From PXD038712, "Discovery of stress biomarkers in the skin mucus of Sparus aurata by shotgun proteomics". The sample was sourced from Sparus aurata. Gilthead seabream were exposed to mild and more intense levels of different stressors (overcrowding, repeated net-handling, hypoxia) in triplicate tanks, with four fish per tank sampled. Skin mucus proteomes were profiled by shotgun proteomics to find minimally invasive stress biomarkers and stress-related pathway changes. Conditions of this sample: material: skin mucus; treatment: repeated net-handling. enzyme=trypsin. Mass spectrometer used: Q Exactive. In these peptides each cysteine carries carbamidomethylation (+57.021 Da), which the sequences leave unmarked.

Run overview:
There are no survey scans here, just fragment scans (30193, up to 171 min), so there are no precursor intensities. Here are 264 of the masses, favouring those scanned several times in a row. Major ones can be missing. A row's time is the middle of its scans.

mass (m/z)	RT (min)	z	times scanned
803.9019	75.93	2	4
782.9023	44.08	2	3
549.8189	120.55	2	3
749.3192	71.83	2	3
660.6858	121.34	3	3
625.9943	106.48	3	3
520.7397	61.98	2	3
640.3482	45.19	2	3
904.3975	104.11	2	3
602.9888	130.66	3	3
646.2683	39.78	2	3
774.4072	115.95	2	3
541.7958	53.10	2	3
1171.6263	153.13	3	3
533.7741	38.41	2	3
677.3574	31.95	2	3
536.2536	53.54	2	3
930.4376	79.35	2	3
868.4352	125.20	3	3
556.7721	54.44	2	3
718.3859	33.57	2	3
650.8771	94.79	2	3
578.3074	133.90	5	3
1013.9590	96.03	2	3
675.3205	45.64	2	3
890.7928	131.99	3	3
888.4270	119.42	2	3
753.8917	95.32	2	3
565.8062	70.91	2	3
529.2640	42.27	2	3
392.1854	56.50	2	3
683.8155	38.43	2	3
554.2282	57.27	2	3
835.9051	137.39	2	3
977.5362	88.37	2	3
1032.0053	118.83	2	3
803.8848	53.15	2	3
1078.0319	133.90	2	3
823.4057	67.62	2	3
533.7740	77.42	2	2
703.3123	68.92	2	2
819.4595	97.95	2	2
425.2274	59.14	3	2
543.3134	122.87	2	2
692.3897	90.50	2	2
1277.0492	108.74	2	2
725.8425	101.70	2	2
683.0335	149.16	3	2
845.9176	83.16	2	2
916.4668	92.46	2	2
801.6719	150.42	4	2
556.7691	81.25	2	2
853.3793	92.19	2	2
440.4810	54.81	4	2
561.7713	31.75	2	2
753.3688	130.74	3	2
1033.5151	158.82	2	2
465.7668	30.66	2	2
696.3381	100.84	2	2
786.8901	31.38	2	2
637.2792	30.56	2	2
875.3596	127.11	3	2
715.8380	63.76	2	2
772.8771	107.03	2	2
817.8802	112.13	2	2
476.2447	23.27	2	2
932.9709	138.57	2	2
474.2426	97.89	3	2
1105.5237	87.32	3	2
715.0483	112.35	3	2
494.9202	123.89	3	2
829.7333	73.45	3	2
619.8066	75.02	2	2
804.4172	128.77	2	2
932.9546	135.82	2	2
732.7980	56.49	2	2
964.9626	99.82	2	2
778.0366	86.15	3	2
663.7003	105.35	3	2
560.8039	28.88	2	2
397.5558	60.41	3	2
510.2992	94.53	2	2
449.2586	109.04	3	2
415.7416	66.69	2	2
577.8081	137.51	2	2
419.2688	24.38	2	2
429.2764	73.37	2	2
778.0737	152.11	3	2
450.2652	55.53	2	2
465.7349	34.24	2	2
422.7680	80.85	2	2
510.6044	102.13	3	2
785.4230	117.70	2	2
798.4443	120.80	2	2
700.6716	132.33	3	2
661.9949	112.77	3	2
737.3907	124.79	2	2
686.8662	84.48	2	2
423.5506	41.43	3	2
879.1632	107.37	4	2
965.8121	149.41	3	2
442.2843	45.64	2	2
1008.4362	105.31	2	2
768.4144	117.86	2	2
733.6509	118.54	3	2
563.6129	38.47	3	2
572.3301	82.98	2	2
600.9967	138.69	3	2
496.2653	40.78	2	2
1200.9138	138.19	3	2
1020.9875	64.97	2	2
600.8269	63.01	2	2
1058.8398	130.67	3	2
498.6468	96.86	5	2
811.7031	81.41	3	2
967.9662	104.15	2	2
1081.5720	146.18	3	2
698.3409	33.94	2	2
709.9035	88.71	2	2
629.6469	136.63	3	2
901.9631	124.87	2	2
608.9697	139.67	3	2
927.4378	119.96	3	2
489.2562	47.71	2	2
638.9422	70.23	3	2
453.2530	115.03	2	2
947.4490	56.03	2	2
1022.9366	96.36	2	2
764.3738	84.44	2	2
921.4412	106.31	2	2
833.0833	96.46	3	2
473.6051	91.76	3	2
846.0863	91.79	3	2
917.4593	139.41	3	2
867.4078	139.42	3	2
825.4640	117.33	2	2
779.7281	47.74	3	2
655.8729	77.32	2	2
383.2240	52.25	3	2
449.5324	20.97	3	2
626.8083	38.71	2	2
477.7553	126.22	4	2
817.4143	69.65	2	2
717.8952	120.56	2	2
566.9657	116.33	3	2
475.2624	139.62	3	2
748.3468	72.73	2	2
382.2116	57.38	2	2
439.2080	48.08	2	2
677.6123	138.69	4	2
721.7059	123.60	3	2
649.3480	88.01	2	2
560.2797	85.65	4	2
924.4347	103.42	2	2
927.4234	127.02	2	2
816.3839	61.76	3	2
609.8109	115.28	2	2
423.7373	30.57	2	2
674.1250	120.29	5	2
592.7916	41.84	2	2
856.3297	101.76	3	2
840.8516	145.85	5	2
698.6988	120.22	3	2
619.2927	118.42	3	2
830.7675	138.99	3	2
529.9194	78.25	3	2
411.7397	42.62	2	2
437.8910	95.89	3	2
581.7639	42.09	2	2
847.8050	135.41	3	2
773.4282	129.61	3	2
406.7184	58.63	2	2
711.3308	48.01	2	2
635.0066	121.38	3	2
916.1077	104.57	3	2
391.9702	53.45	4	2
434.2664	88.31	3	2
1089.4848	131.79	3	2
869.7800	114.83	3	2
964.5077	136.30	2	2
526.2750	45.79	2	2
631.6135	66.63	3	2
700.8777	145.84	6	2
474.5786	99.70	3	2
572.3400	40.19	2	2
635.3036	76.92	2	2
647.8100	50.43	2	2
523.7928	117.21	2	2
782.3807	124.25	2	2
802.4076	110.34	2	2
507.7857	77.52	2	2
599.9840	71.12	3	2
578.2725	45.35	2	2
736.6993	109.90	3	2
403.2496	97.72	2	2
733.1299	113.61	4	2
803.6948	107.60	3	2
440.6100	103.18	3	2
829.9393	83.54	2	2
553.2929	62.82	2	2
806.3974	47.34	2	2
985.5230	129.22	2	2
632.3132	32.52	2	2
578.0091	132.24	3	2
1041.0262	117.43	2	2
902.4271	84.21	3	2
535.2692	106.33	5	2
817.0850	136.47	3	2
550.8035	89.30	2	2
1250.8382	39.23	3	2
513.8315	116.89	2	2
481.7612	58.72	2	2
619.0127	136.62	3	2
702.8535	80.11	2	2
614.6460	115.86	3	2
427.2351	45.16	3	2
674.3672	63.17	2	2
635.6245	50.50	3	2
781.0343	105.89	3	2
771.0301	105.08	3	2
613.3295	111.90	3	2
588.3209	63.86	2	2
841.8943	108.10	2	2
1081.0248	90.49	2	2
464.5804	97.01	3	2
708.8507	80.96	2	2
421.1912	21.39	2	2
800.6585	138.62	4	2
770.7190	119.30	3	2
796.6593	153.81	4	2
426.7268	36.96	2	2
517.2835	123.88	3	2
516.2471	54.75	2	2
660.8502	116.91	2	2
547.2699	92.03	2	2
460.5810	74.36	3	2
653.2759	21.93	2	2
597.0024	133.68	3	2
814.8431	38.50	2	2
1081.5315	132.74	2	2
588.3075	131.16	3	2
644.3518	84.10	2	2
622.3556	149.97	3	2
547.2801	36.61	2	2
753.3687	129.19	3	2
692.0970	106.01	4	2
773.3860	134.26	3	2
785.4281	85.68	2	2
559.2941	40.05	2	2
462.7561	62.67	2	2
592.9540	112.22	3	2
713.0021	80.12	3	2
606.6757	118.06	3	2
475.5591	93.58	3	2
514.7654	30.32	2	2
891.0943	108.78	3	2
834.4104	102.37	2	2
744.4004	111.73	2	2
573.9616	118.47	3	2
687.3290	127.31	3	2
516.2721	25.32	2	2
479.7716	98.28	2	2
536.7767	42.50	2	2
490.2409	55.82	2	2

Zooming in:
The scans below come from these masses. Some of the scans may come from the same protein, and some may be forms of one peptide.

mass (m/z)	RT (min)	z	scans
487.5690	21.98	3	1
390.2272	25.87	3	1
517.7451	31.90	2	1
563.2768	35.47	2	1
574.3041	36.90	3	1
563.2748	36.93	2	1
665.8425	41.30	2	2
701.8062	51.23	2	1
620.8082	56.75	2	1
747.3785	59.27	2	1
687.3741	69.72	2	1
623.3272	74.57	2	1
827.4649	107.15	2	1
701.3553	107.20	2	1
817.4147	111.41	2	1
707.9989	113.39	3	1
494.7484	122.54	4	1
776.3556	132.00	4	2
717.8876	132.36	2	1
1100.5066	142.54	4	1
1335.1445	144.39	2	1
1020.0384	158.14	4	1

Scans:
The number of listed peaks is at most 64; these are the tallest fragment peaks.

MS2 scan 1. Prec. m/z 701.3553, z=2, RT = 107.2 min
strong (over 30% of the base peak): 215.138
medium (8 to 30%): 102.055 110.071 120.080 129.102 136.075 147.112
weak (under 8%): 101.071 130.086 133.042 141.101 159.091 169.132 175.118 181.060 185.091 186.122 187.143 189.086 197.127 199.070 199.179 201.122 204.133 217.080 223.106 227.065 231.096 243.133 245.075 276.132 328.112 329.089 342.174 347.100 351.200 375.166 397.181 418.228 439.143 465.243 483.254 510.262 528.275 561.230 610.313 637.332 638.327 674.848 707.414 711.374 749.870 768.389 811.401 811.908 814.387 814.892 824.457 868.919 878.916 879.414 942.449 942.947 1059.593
Assignments:
y2: 215.138
y3: 375.166
y5: 561.230
b4: 342.174
b6: 528.275
y2-H2O: 197.127
b6-H2O: 510.262
b7-NH3: 610.313
int EGC-H2O: 329.089
int EGC: 347.100
immonium E: 102.055
immonium C(cam): 133.042
Best match: LGGNSVVTLEGCPV
Confidence: probable
Also possible: none found
Protein: Cofilin 1 (CFL1, A0A671TTS1)

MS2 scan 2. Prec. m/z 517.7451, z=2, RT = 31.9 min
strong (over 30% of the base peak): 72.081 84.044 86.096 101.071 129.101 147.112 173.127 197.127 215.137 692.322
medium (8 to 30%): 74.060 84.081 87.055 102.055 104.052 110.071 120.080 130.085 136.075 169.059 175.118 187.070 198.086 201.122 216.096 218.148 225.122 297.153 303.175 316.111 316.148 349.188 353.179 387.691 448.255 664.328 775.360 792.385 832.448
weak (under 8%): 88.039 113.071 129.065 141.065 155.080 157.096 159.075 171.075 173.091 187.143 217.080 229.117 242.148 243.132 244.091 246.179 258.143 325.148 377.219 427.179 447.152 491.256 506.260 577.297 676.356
Assignments:
y1: 147.112
y2: 246.179
y3: 377.219
y4: 506.260
y6: 692.322
b2: 187.070
b3: 244.091
y1-H2O: 129.101
y1-NH3: 130.085
b2-H2O: 169.059
b4-H2O: 325.148
a1: 102.055
a2: 159.075
a3: 216.096
int GEE: 316.111
int GEEM: 447.152
immonium V: 72.081
immonium E-H2O: 84.044
immonium K-NH3: 84.081
immonium M: 104.052
Best match: EGGVGEEMVK
Confidence: confident
Also possible: none found
Protein: Rapunzel 5 (rpz5, A0A671W2N1)

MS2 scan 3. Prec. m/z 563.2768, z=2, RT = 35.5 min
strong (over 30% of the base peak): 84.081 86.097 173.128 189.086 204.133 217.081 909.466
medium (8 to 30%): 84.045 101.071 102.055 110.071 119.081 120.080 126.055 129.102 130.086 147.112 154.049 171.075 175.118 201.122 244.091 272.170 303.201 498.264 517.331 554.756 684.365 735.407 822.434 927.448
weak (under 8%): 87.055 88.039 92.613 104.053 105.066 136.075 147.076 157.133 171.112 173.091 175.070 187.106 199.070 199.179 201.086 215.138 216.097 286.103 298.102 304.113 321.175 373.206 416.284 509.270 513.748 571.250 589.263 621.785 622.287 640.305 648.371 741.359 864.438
Assignments:
y1: 147.112
y2: 204.133
y3: 303.201
y4: 416.284
y5: 517.331
y6: 648.371
y7: 735.407
y8: 822.434
y9: 909.466
b2: 217.081
b3: 304.113
y1-H2O: 129.102
y1-NH3: 130.086
y2-NH3: 187.106
b2-H2O: 199.070
b3-H2O: 286.103
a2: 189.086
precursor-NH3²⁺: 554.756
int SS-CO: 147.076
int SS: 175.070
int TL: 215.138
immonium E-H2O: 84.045
immonium K-NH3: 84.081
immonium L/I: 86.097
immonium E: 102.055
immonium M: 104.053
Best match: SESSSMTLVGK
Confidence: confident
Also possible: none found
Protein: Vesicle-fusing ATPase (NSF, A0A671XHF0)

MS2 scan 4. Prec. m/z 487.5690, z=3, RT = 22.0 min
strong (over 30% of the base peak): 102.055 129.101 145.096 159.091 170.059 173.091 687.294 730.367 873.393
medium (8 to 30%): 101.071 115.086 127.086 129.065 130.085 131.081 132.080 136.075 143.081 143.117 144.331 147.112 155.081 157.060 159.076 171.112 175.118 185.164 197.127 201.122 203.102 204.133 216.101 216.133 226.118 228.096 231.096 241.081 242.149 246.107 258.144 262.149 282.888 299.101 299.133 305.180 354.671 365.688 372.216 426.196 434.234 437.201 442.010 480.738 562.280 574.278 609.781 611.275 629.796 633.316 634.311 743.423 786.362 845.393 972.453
Assignments:
y1: 175.118
y2: 262.149
y5: 687.294
y6: 786.362
y7: 873.393
y7²⁺: 437.201
y8: 972.453
b2: 173.091
b2-H2O: 155.081
b3-H2O: 226.118
a2: 145.096
a3: 216.133
int ASS-H2O: 228.096
int ASS: 246.107
int SAV: 258.144
immonium Q: 101.071
Best match: TAASSAVSVCQHSR
Confidence: confident
Also possible: none found
Protein: Huntingtin (HTT, A0A671YLK0)

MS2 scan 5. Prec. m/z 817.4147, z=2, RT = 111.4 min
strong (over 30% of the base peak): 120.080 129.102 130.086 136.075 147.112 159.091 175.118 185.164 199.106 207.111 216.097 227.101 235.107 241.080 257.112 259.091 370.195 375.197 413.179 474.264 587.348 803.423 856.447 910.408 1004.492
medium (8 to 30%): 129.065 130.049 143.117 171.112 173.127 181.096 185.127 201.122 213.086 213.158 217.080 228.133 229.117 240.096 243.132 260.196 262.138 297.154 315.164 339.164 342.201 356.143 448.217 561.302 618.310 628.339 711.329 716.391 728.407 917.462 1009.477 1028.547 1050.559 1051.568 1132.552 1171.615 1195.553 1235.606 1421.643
Assignments:
y1: 147.112
y2: 260.196
y5: 618.310
y7: 910.408
y8: 1009.477
y9: 1195.553
y11: 1421.643
y11²⁺: 711.329
b2: 213.158
y1-H2O: 129.102
y1-NH3: 130.086
a2: 185.164
int PEW: 413.179
immonium Y: 136.075
immonium W: 159.091
Best match: IVPEWVEYDNEIK
Confidence: probable
Also possible: none found
Protein: UDP-glucose ceramide glucosyltransferase-like 1 (UGGT2, A0A671W0D9)
Further peaks fit a co-eluting peptide: VSQLEEELEEEQSNSELVAER [z=3] - y1 175.118, b3 315.164, y3 375.197, y4 474.264, y5 587.348, y6 716.391, y7 803.423, y8 917.462, y9 1004.492, y10 1132.552

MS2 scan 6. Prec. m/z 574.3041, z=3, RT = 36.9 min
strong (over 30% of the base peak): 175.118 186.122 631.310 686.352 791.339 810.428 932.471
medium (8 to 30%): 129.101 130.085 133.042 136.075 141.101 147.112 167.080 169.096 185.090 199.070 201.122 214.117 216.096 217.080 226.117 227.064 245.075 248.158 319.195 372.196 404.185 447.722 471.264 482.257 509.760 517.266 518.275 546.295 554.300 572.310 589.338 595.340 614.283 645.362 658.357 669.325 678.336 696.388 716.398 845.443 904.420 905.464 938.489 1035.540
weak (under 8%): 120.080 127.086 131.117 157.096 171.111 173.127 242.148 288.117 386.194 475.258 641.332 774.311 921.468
Assignments:
y1: 147.112
y2: 248.158
y3: 319.195
y4: 482.257
y5: 595.340
y6: 696.388
y7: 810.428
y8: 938.489
y9: 1035.540
y9²⁺: 518.275
b3: 372.196
b4: 471.264
b5: 572.310
b6: 686.352
y1-H2O: 129.101
y1-NH3: 130.085
y8-NH3: 921.468
y9-NH3²⁺: 509.760
b5-H2O: 554.300
b6-NH3: 669.325
b8-NH3²⁺: 447.722
a6: 658.357
immonium Y: 136.075
Best match: RQSVTNPQNTLYATK
Confidence: confident
Also possible: none found
Protein: Stress-70 protein, mitochondrial (HSPA9, A0A671VRA1)
Further peaks fit a co-eluting peptide: EDLCNLNDR [z=2] - y1 175.118, b2 245.075, y3 404.185, y4 517.266, y5 631.310, y6 791.339, y7 904.420

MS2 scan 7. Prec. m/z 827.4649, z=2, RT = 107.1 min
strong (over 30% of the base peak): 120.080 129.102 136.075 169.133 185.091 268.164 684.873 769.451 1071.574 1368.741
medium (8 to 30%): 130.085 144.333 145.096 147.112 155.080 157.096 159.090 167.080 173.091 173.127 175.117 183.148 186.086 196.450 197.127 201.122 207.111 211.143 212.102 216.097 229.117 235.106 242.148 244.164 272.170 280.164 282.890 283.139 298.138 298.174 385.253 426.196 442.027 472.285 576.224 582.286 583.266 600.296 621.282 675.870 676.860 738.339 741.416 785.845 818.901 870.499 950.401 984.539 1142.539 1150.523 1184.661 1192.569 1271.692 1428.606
Assignments:
y1: 175.117
y3: 385.253
y4: 472.285
y7: 769.451
y8: 870.499
y9: 984.539
y10: 1071.574
y11: 1184.661
y12: 1271.692
y13: 1368.741
y13²⁺: 684.873
y14²⁺: 741.416
b2: 173.091
y13-H2O²⁺: 675.870
b2-H2O: 155.080
b3-H2O: 268.164
a2: 145.096
int PS-CO: 157.096
int PS-H2O: 167.080
int SL-CO: 173.127
int LP-CO: 183.148
int PS: 185.091
int SL: 201.122
int LP: 211.143
int NT: 216.097
int LPS-H2O: 280.164
int LPS: 298.174
int PSLSNT: 600.296
Best match: ATLPSLSNTPSLSPIR
Confidence: confident
Also possible: none found
Protein: Huntingtin (HTT, A0A671YLK0)

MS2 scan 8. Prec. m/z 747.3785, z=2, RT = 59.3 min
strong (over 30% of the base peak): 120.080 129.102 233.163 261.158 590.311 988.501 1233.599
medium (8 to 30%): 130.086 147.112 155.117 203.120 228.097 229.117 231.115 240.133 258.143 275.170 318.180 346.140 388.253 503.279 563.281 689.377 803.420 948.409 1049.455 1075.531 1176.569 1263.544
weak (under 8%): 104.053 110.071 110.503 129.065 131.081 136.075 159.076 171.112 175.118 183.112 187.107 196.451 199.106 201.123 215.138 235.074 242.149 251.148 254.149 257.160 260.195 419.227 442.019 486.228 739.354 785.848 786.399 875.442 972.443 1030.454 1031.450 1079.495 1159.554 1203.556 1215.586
Assignments:
y1: 147.112
y2: 275.170
y3: 388.253
y4: 503.279
y5: 590.311
y6: 689.377
y7: 803.420
y9: 988.501
y10: 1075.531
y11: 1176.569
y12: 1233.599
b2: 261.158
b3: 318.180
b4: 419.227
b6: 563.281
y1-H2O: 129.102
y1-NH3: 130.086
y2-H2O: 257.160
y2-NH3: 258.143
y7-NH3: 786.399
y11-NH3: 1159.554
y12-H2O: 1215.586
a2: 233.163
int GT-CO: 131.081
int GT: 159.076
int LG: 171.112
int VS: 187.107
int DI-CO: 201.123
int DI: 229.117
int IQ: 242.149
immonium F: 120.080
Best match: FLGTSGQNVSDIQK
Confidence: probable
Also possible: none found
Protein: DNA polymerase delta subunit 2 (POLD2, A0A671VL84)
Further peaks fit a co-eluting peptide: VMDVTGDEEEEIK [z=2] - b2 231.115, y2 260.195, b3 346.140, y8 948.409, y9 1049.455, y11 1263.544

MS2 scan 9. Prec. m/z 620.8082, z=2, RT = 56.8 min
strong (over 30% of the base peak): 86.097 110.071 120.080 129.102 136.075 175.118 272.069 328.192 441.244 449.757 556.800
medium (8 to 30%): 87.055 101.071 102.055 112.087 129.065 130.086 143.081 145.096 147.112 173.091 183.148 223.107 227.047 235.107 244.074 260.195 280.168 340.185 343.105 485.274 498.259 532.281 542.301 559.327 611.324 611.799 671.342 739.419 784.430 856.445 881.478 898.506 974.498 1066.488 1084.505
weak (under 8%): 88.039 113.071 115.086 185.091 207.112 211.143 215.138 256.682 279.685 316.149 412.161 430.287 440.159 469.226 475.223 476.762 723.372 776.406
Assignments: no assignments
Best match: none found

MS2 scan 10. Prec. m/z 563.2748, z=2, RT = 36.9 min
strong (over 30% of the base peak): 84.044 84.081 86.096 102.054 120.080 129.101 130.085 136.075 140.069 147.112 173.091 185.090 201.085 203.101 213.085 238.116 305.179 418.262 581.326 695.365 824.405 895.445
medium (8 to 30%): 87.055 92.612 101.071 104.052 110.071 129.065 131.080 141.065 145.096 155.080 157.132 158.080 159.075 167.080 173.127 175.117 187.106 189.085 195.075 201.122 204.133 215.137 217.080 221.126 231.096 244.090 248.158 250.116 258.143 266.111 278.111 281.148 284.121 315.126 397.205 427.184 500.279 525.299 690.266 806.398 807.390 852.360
Assignments:
y1: 147.112
y2: 248.158
y3: 305.179
y4: 418.262
y5: 581.326
y6: 695.365
y7: 824.405
y8: 895.445
b2: 231.096
y1-H2O: 129.101
y1-NH3: 130.085
y7-H2O: 806.398
b2-H2O: 213.085
b3-H2O: 284.121
b6-H2O: 690.266
a1: 102.054
a2: 203.101
int GT-CO: 131.080
int GT-H2O: 141.065
int TA-CO: 145.096
int TA-H2O: 155.080
int GT: 159.075
int TA: 173.091
int AE: 201.085
int EN: 244.090
int NY-CO: 250.116
int NY: 278.111
int AEN: 315.126
immonium E-H2O: 84.044
immonium K-NH3: 84.081
immonium L/I: 86.096
immonium N: 87.055
immonium Y: 136.075
Best match: ETAENYLGTK
Confidence: confident
Also possible: none found
Protein: Stress-70 protein, mitochondrial (HSPA9, A0A671VRA1)

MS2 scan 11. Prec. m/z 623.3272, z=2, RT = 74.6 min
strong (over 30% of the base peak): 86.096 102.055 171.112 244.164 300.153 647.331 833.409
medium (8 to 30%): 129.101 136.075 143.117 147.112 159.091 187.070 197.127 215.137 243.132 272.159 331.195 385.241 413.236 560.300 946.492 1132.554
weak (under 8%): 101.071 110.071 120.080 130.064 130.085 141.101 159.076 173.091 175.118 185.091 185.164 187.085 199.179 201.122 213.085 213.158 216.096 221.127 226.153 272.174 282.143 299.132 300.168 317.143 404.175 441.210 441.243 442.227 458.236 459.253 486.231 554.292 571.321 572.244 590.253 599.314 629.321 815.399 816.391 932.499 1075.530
Assignments:
y1: 147.112
y2: 244.164
y3: 331.195
y4: 459.253
y5: 560.300
y6: 647.331
y7: 833.409
y8: 946.492
y9: 1075.530
y10: 1132.554
b2: 171.112
b3: 300.153
b4: 413.236
b5: 599.314
y1-H2O: 129.101
y1-NH3: 130.085
y2-H2O: 226.153
y4-H2O: 441.243
y4-NH3: 442.227
y6-H2O: 629.321
y7-H2O: 815.399
b3-H2O: 282.143
a2: 143.117
a3: 272.159
a4: 385.241
a5: 571.321
int GE-CO: 159.076
int SP: 185.091
int GE: 187.070
int EL-CO: 215.137
int QS: 216.096
int EL: 243.132
int LW-CO: 272.174
int STQ-H2O: 299.132
int LW: 300.168
int STQ: 317.143
int STQS: 404.175
int GELW: 486.231
immonium L/I: 86.096
immonium Q: 101.071
immonium E: 102.055
immonium W: 159.091
Best match: LGELWSTQSPK
Confidence: confident
Also possible: none found
Protein: High mobility group protein B2 (HMGB2, A0A671UQI4)

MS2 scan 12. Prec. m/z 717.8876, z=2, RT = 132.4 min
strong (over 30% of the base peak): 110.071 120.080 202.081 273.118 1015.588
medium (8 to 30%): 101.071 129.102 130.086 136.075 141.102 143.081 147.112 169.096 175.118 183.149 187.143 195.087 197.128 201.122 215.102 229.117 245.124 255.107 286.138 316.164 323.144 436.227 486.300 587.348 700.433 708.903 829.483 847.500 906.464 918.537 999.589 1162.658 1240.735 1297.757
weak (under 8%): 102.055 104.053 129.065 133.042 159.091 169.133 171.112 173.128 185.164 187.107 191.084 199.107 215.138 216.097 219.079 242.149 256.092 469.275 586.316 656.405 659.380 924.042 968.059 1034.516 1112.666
Assignments:
y1: 175.118
y4: 486.300
y5: 587.348
y6: 700.433
y7: 847.500
y8: 918.537
y9: 1015.588
y10: 1162.658
b2: 202.081
b3: 273.118
y4-NH3: 469.275
y7-H2O: 829.483
b3-H2O: 255.107
b3-NH3: 256.092
a3: 245.124
int PA-CO: 141.102
int PA: 169.096
int TP-CO: 171.112
int LT-CO: 187.143
int LT-H2O: 197.128
int TP: 199.107
int LT: 215.138
int AFP: 316.164
immonium F: 120.080
Best match: NSAFPAFLTPTLR
Confidence: confident
Also possible: none found
Protein: Huntingtin (HTT, A0A671YLK0)
Further peaks fit a co-eluting peptide: HGGALGLGLAALGTAR [z=2] - b2 195.087, b4 323.144, b5 436.227, y7 659.380, y11 999.589, y12 1112.666, y14 1240.735, y15 1297.757

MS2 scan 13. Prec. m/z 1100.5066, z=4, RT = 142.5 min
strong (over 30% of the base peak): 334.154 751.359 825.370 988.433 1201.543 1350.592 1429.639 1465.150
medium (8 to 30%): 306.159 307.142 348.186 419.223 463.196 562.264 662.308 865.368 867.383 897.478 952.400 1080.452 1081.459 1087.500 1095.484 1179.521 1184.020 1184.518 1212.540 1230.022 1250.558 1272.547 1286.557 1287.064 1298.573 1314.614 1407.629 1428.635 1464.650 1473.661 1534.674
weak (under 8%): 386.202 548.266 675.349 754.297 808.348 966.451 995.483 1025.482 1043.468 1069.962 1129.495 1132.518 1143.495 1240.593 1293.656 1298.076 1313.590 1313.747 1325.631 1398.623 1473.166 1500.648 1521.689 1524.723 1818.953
Assignments:
y4: 348.186
y5: 419.223
y6: 548.266
y7: 662.308
y8: 825.370
y9: 988.433
y10: 1087.500
y11: 1201.543
b2: 334.154
b3: 463.196
b4: 562.264
b5: 675.349
b12: 1428.635
b22²⁺: 1230.022
b23²⁺: 1286.557
b24²⁺: 1350.592
b26²⁺: 1464.650
y8-NH3: 808.348
y11-NH3: 1184.518
b25-NH3²⁺: 1398.623
b27-NH3²⁺: 1534.674
a2: 306.159
int LDR(cit): 386.202
b23²⁺ 13C: 1287.064
b12 13C: 1429.639
b26²⁺ 13C: 1465.150
Best match: FWEVISDEHGIDPTGTYHGDSDLQLDR(cit)INVYYNEASGGK
Confidence: probable
Also possible: FWEVISDEHGIDPTGTYHGDSDLQLDRINVYYNEASGGK via the M+1 peak - unlikely
Protein: Tubulin/FtsZ GTPase domain-containing protein (tubb2b, A0A671YTM8)

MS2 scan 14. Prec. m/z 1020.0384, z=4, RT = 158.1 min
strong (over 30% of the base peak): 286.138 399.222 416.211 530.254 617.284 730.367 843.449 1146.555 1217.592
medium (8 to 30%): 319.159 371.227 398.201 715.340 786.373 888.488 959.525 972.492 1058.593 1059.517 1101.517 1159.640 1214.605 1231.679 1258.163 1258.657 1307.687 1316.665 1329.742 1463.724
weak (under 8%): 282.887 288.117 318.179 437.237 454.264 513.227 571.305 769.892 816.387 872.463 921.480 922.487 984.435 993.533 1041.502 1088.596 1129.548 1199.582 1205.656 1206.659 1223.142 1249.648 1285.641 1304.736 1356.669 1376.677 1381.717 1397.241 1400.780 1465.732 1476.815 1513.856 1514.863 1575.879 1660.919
Assignments:
y3: 319.159
y4: 416.211
y6: 617.284
y7: 730.367
y8: 843.449
y9: 972.492
y10: 1059.517
y11: 1146.555
y12: 1217.592
y13: 1316.665
y14: 1463.724
b3: 286.138
b4: 399.222
b5: 530.254
b7: 715.340
b8: 786.373
b11: 1101.517
b12: 1214.605
b13: 1285.641
b14: 1356.669
b25²⁺: 1258.163
b26²⁺: 1307.687
y4-H2O: 398.201
y5-NH3: 513.227
y10-H2O: 1041.502
y12-H2O: 1199.582
b10-H2O: 984.435
b25-NH3²⁺: 1249.648
a4: 371.227
int ASE: 288.117
int AVF: 318.179
b25²⁺ 13C: 1258.657
Best match: GVEIMGQASEVLAATVGQLHPILEAVFVASSELLSNPDGK
Confidence: confident
Also possible: none found
Protein: Rapunzel 5 (rpz5, A0A671W2N1)

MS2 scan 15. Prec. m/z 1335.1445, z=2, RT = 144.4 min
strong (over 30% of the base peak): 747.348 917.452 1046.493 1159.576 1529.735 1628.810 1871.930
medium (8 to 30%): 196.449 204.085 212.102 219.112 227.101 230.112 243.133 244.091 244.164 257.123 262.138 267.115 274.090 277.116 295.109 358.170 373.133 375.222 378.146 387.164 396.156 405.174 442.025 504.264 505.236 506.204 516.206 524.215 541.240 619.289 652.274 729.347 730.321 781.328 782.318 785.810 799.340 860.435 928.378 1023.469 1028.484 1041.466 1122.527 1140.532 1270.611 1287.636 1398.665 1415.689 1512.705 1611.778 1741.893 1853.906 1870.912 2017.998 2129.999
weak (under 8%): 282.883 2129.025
Assignments:
y2: 262.138
y3: 375.222
y4: 504.264
y5: 619.289
y6: 747.348
y7: 860.435
y8: 917.452
y9: 1046.493
y10: 1159.576
y11: 1287.636
y12: 1415.689
y13: 1529.735
y14: 1628.810
y15: 1741.893
y17: 2017.998
b2: 295.109
b3: 396.156
b4: 524.215
b5: 652.274
b6: 799.340
b7: 928.378
b8: 1041.466
b9: 1140.532
y6-NH3: 730.321
y9-H2O: 1028.484
y11-NH3: 1270.611
y12-NH3: 1398.665
y13-NH3: 1512.705
y14-NH3: 1611.778
y16-NH3: 1853.906
y18-NH3: 2129.025
b3-H2O: 378.146
b4-H2O: 506.204
b6-H2O: 781.328
b6-NH3: 782.318
b9-H2O: 1122.527
a2: 267.115
int TQ-H2O: 212.102
int TQ: 230.112
int EL: 243.133
int QD: 244.091
int QQ: 257.123
int FE: 277.116
int TQQ: 358.170
int QDE: 373.133
int QFE-H2O: 387.164
int QFE: 405.174
int TQQF: 505.236
Best match: YMTQQFELVNQQLEGIQDEIDK
Confidence: confident
Also possible: none found
Protein: Rapunzel 5 (rpz5, A0A671W2N1)

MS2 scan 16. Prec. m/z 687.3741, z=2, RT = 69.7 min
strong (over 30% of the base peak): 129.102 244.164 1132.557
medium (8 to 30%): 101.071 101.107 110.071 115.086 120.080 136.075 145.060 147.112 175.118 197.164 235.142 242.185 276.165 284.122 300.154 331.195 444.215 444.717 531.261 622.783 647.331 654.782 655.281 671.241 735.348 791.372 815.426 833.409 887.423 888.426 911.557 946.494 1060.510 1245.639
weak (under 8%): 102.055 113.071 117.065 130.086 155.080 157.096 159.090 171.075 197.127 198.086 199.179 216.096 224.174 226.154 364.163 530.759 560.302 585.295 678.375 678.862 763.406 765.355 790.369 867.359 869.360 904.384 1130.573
Compared with scan 11, this peptide measures about 128.09 Da heavier. Shared peaks include scan 11's y1, y2, y3, y5, y6, y7, y8 and y10.
Assignments:
y1: 147.112
y2: 244.164
y3: 331.195
y5: 560.302
y6: 647.331
y7: 833.409
y8: 946.494
y10: 1132.557
y11: 1245.639
b2: 242.185
b10: 1130.573
y1-H2O: 129.102
y1-NH3: 130.086
y2-H2O: 226.154
b2-H2O: 224.174
a1: 101.107
precursor-NH3²⁺: 678.862
int LGE: 300.154
immonium Q: 101.071
immonium E: 102.055
immonium W: 159.090
Best match: KLGELWSTQSPK
Confidence: confident
Also possible: none found
Protein: High mobility group protein B2 (HMGB2, A0A671UQI4)

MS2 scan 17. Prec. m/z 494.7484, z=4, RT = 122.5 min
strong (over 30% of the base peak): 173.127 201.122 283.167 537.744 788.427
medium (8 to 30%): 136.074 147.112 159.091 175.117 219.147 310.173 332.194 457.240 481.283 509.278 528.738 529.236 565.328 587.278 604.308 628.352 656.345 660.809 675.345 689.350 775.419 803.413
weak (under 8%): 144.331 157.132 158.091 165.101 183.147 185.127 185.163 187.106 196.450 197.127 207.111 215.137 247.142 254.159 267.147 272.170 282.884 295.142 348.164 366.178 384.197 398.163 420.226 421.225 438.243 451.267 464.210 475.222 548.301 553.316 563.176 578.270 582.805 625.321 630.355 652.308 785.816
Assignments:
y1: 175.117
y2: 272.170
y4: 565.328
y4²⁺: 283.167
y6²⁺: 384.197
y7²⁺: 464.210
y8²⁺: 537.744
y9²⁺: 587.278
y10²⁺: 660.809
b2: 254.159
b4: 438.243
b5: 509.278
b6: 656.345
b7: 803.413
y1-NH3: 158.091
y4-NH3: 548.301
y8-H2O²⁺: 528.738
y8-NH3²⁺: 529.236
y9-H2O²⁺: 578.270
a5: 481.283
a6: 628.352
a7: 775.419
int AFF: 366.178
Best match: RPPSAFFVFCSDHRPR
Confidence: confident
Also possible: none found
Protein: High mobility group protein B2 (HMGB2, A0A671UQI4)

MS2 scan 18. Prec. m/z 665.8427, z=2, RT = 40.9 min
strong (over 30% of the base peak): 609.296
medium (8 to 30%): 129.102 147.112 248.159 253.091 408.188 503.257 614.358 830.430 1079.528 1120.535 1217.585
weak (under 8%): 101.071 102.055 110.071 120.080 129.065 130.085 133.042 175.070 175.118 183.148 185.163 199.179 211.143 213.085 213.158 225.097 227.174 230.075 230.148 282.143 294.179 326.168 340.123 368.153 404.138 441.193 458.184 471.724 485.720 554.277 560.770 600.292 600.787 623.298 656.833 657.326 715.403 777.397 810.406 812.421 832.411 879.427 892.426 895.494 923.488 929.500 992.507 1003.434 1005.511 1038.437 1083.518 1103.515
Assignments:
y1: 147.112
y2: 248.159
y3: 408.188
y6: 777.397
y7: 892.426
y8: 1005.511
y8²⁺: 503.257
y9: 1120.535
y9²⁺: 560.770
y10: 1217.585
y10²⁺: 609.296
b2: 211.143
b3: 326.168
b5: 554.277
b8: 923.488
b9: 1083.518
y1-H2O: 129.102
y1-NH3: 130.085
y2-H2O: 230.148
y9-NH3: 1103.515
y10-H2O²⁺: 600.292
y10-NH3²⁺: 600.787
a2: 183.148
a8: 895.494
precursor-H2O²⁺: 656.833
precursor-NH3²⁺: 657.326
int PD: 213.085
int PDLD: 441.193
immonium C(cam): 133.042
Best match: IPDLDRNVCTK
Confidence: probable
Also possible: none found
Protein: VWFD domain-containing protein (A0A671WTC0)
Further peaks fit a co-eluting peptide: DHSGALQAEEFK [z=2] - b2 253.091, y2 294.179, b3 340.123, y5 623.298, b10 1038.437, y10 1079.528

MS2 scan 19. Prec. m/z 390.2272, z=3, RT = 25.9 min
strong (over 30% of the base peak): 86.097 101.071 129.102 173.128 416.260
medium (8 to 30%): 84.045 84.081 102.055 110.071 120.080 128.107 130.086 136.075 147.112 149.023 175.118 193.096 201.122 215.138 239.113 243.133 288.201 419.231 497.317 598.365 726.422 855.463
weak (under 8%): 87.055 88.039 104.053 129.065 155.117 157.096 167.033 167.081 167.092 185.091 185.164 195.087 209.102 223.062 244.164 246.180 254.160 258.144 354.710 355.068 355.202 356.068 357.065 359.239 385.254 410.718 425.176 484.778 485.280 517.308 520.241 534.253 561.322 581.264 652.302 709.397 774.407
Assignments:
y1: 147.112
y2: 244.164
y4: 497.317
y5: 598.365
y6: 726.422
y7: 855.463
y8²⁺: 484.778
b2: 201.122
y1-H2O: 129.102
y1-NH3: 130.086
y6-NH3: 709.397
y6-H2O²⁺: 354.710
y6-NH3²⁺: 355.202
y7-H2O²⁺: 419.231
a2: 173.128
int LE-CO: 215.138
int LE: 243.133
int PR: 254.160
immonium E-H2O: 84.045
immonium K-NH3: 84.081
immonium L/I: 86.097
immonium Q: 101.071
immonium E: 102.055
y8²⁺ 13C: 485.280
Best match: TVLEQTPRPK
Confidence: confident
Also possible: none found
Protein: Carnitine O-acetyltransferase (CRAT, A0A671VCC0)

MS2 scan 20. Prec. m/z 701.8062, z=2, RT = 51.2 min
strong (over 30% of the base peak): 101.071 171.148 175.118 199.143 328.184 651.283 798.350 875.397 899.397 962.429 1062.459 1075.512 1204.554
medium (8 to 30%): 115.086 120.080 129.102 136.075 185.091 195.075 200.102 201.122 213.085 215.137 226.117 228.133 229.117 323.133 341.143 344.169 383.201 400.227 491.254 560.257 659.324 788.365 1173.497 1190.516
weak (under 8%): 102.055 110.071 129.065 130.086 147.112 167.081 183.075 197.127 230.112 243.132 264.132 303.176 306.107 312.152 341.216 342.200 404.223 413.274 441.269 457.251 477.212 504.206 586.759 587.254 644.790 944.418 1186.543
Assignments:
y1: 175.118
y2: 303.176
y3: 404.223
y4: 491.254
y5: 651.283
y6: 798.350
y7: 899.397
y8: 1062.459
y9: 1190.516
b2: 213.085
b3: 341.143
b4: 504.206
y9-NH3: 1173.497
y9-H2O²⁺: 586.759
y9-NH3²⁺: 587.254
b2-H2O: 195.075
b3-H2O: 323.133
a2: 185.091
immonium Q: 101.071
immonium F: 120.080
immonium Y: 136.075
Best match: DPQYTFCSTQR
Confidence: confident
Also possible: none found
Protein: Nuclear protein localization protein 4 homolog (NPLOC4, A0A671XHQ0)
Further peaks fit a co-eluting peptide: VVEISSEVCPQR [z=2] - b2 199.143, b3 328.184, y3 400.227, b4 441.269, y4 560.257, y5 659.324, y6 788.365, y7 875.397, y8 962.429, y9 1075.512, y10 1204.554

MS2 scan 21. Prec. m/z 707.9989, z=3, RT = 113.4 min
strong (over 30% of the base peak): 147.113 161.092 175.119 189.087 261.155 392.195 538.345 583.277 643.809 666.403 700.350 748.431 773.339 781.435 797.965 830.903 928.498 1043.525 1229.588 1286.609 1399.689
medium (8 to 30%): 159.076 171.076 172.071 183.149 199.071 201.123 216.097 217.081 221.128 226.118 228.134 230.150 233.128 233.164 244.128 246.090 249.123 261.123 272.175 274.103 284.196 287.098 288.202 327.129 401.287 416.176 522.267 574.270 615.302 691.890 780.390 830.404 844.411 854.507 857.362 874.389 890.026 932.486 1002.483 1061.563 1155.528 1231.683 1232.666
Assignments:
y1: 175.119
y2: 288.202
y3: 401.287
y4: 538.345
y5: 666.403
y6: 781.435
y7: 928.498
y8: 1043.525
y8²⁺: 522.267
y10: 1229.588
y10²⁺: 615.302
y11: 1286.609
y11²⁺: 643.809
y12: 1399.689
y12²⁺: 700.350
b2: 189.087
b2-H2O: 171.076
a2: 161.092
int LGG: 228.134
int NGD: 287.098
Best match: STNGDTFLGGEDFDQHLLR
Confidence: confident
Also possible: none found
Protein: Stress-70 protein, mitochondrial (HSPA9, A0A671VRA1)
Further peaks fit a co-eluting peptide: SADDRLDTKYPYVCHAELNAIMNK [z=4] - y1 147.113, b2 159.076, y2 261.155, b3 274.103, y3 392.195, b7 773.339, b8 874.389, y8 932.486, b9 1002.483

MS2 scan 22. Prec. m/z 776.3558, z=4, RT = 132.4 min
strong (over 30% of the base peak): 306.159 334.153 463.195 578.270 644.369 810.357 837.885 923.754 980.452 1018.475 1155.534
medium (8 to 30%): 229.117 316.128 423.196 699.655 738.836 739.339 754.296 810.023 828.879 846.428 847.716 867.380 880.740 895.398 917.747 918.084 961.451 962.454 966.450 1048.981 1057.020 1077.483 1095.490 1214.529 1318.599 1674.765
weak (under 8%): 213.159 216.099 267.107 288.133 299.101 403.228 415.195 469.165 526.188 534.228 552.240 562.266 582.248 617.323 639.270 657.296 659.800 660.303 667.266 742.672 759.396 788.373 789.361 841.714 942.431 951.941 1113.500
Compared with scan 13, the neutral mass is about 1296.60 Da lighter. The peaks in common include scan 13's b2, b3 and b4.
Assignments:
y3: 403.228
y5: 644.369
y6: 759.396
y7: 846.428
y8: 961.451
y9: 1018.475
y10: 1155.534
y10²⁺: 578.270
y11: 1318.599
y11²⁺: 659.800
y13²⁺: 738.836
y14²⁺: 789.361
y15: 1674.765
y15²⁺: 837.885
y16²⁺: 895.398
y17²⁺: 951.941
y18²⁺: 980.452
y19²⁺: 1048.981
y19³⁺: 699.655
y20²⁺: 1113.500
y20³⁺: 742.672
y22²⁺: 1214.529
y22³⁺: 810.023
y23³⁺: 847.716
y24³⁺: 880.740
y25³⁺: 923.754
b2: 334.153
b3: 463.195
b4: 562.266
y15-H2O²⁺: 828.879
a2: 306.159
int VI: 213.159
int EV: 229.117
int EH: 267.107
int WE-CO: 288.133
int WE: 316.128
int WEV: 415.195
int HGID: 423.196
int SDEH: 469.165
int PTGTYH: 657.296
y11²⁺ 13C: 660.303
y13²⁺ 13C: 739.339
y22³⁺ 13C: 810.357
y8 13C: 962.454
Best match: FWEVISDEHGIDPTGTYHGDSDLQLDR
Confidence: confident
Also possible: none found
Protein: Tubulin/FtsZ GTPase domain-containing protein (tubb2b, A0A671YTM8)

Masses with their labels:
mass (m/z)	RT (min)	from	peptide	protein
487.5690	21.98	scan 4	TAASSAVSVCQHSR	HTT
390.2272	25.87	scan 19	TVLEQTPRPK	CRAT
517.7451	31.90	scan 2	EGGVGEEMVK	rpz5
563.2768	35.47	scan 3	SESSSMTLVGK	NSF
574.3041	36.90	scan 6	RQSVTNPQNTLYATK	HSPA9
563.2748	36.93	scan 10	ETAENYLGTK	HSPA9
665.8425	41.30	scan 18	IPDLDRNVCTK	VWFD domain-containing protein (A0A671WTC0)
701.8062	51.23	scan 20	DPQYTFCSTQR	NPLOC4
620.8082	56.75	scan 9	unlabelled	-
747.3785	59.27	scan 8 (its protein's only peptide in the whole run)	FLGTSGQNVSDIQK	POLD2 (rests on one peptide)
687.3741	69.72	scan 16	KLGELWSTQSPK	HMGB2
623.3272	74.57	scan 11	LGELWSTQSPK	HMGB2
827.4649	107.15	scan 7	ATLPSLSNTPSLSPIR	HTT
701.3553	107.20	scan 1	LGGNSVVTLEGCPV	CFL1
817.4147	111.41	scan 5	IVPEWVEYDNEIK	UGGT2
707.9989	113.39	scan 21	STNGDTFLGGEDFDQHLLR	HSPA9
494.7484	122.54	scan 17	RPPSAFFVFCSDHRPR	HMGB2
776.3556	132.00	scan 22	FWEVISDEHGIDPTGTYHGDSDLQLDR	tubb2b
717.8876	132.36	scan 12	NSAFPAFLTPTLR	HTT
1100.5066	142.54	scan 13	FWEVISDEHGIDPTGTYHGDSDLQLDR(cit)INVYYNEASGGK (modification uncertain)	tubb2b
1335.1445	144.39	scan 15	YMTQQFELVNQQLEGIQDEIDK	rpz5
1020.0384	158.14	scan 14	GVEIMGQASEVLAATVGQLHPILEAVFVASSELLSNPDGK	rpz5

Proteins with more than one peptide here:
- Scans 2, 14 and 15: 3 peptides of Rapunzel 5 (rpz5, A0A671W2N1). These scans cover residues 18-57, 61-82 and 199-208 of its 393 residues.
- Scans 4, 7 and 12: 3 peptides of Huntingtin (HTT, A0A671YLK0). These scans cover residues 214-227, 1140-1155 and 2363-2375 of its 3130 residues.
- Scans 6, 10 and 21: 3 peptides of Stress-70 protein, mitochondrial (HSPA9, A0A671VRA1). These scans cover residues 104-118, 173-182 and 263-281 of its 681 residues.
- Scans 11, 16 and 17: 3 peptides of High mobility group protein B2 (HMGB2, A0A671UQI4). These scans cover residues 97-112 and 128-139 of its 216 residues.
- Scans 13 and 22: 2 peptides of Tubulin/FtsZ GTPase domain-containing protein (tubb2b, A0A671YTM8). These scans cover residues 20-58 of its 117 residues.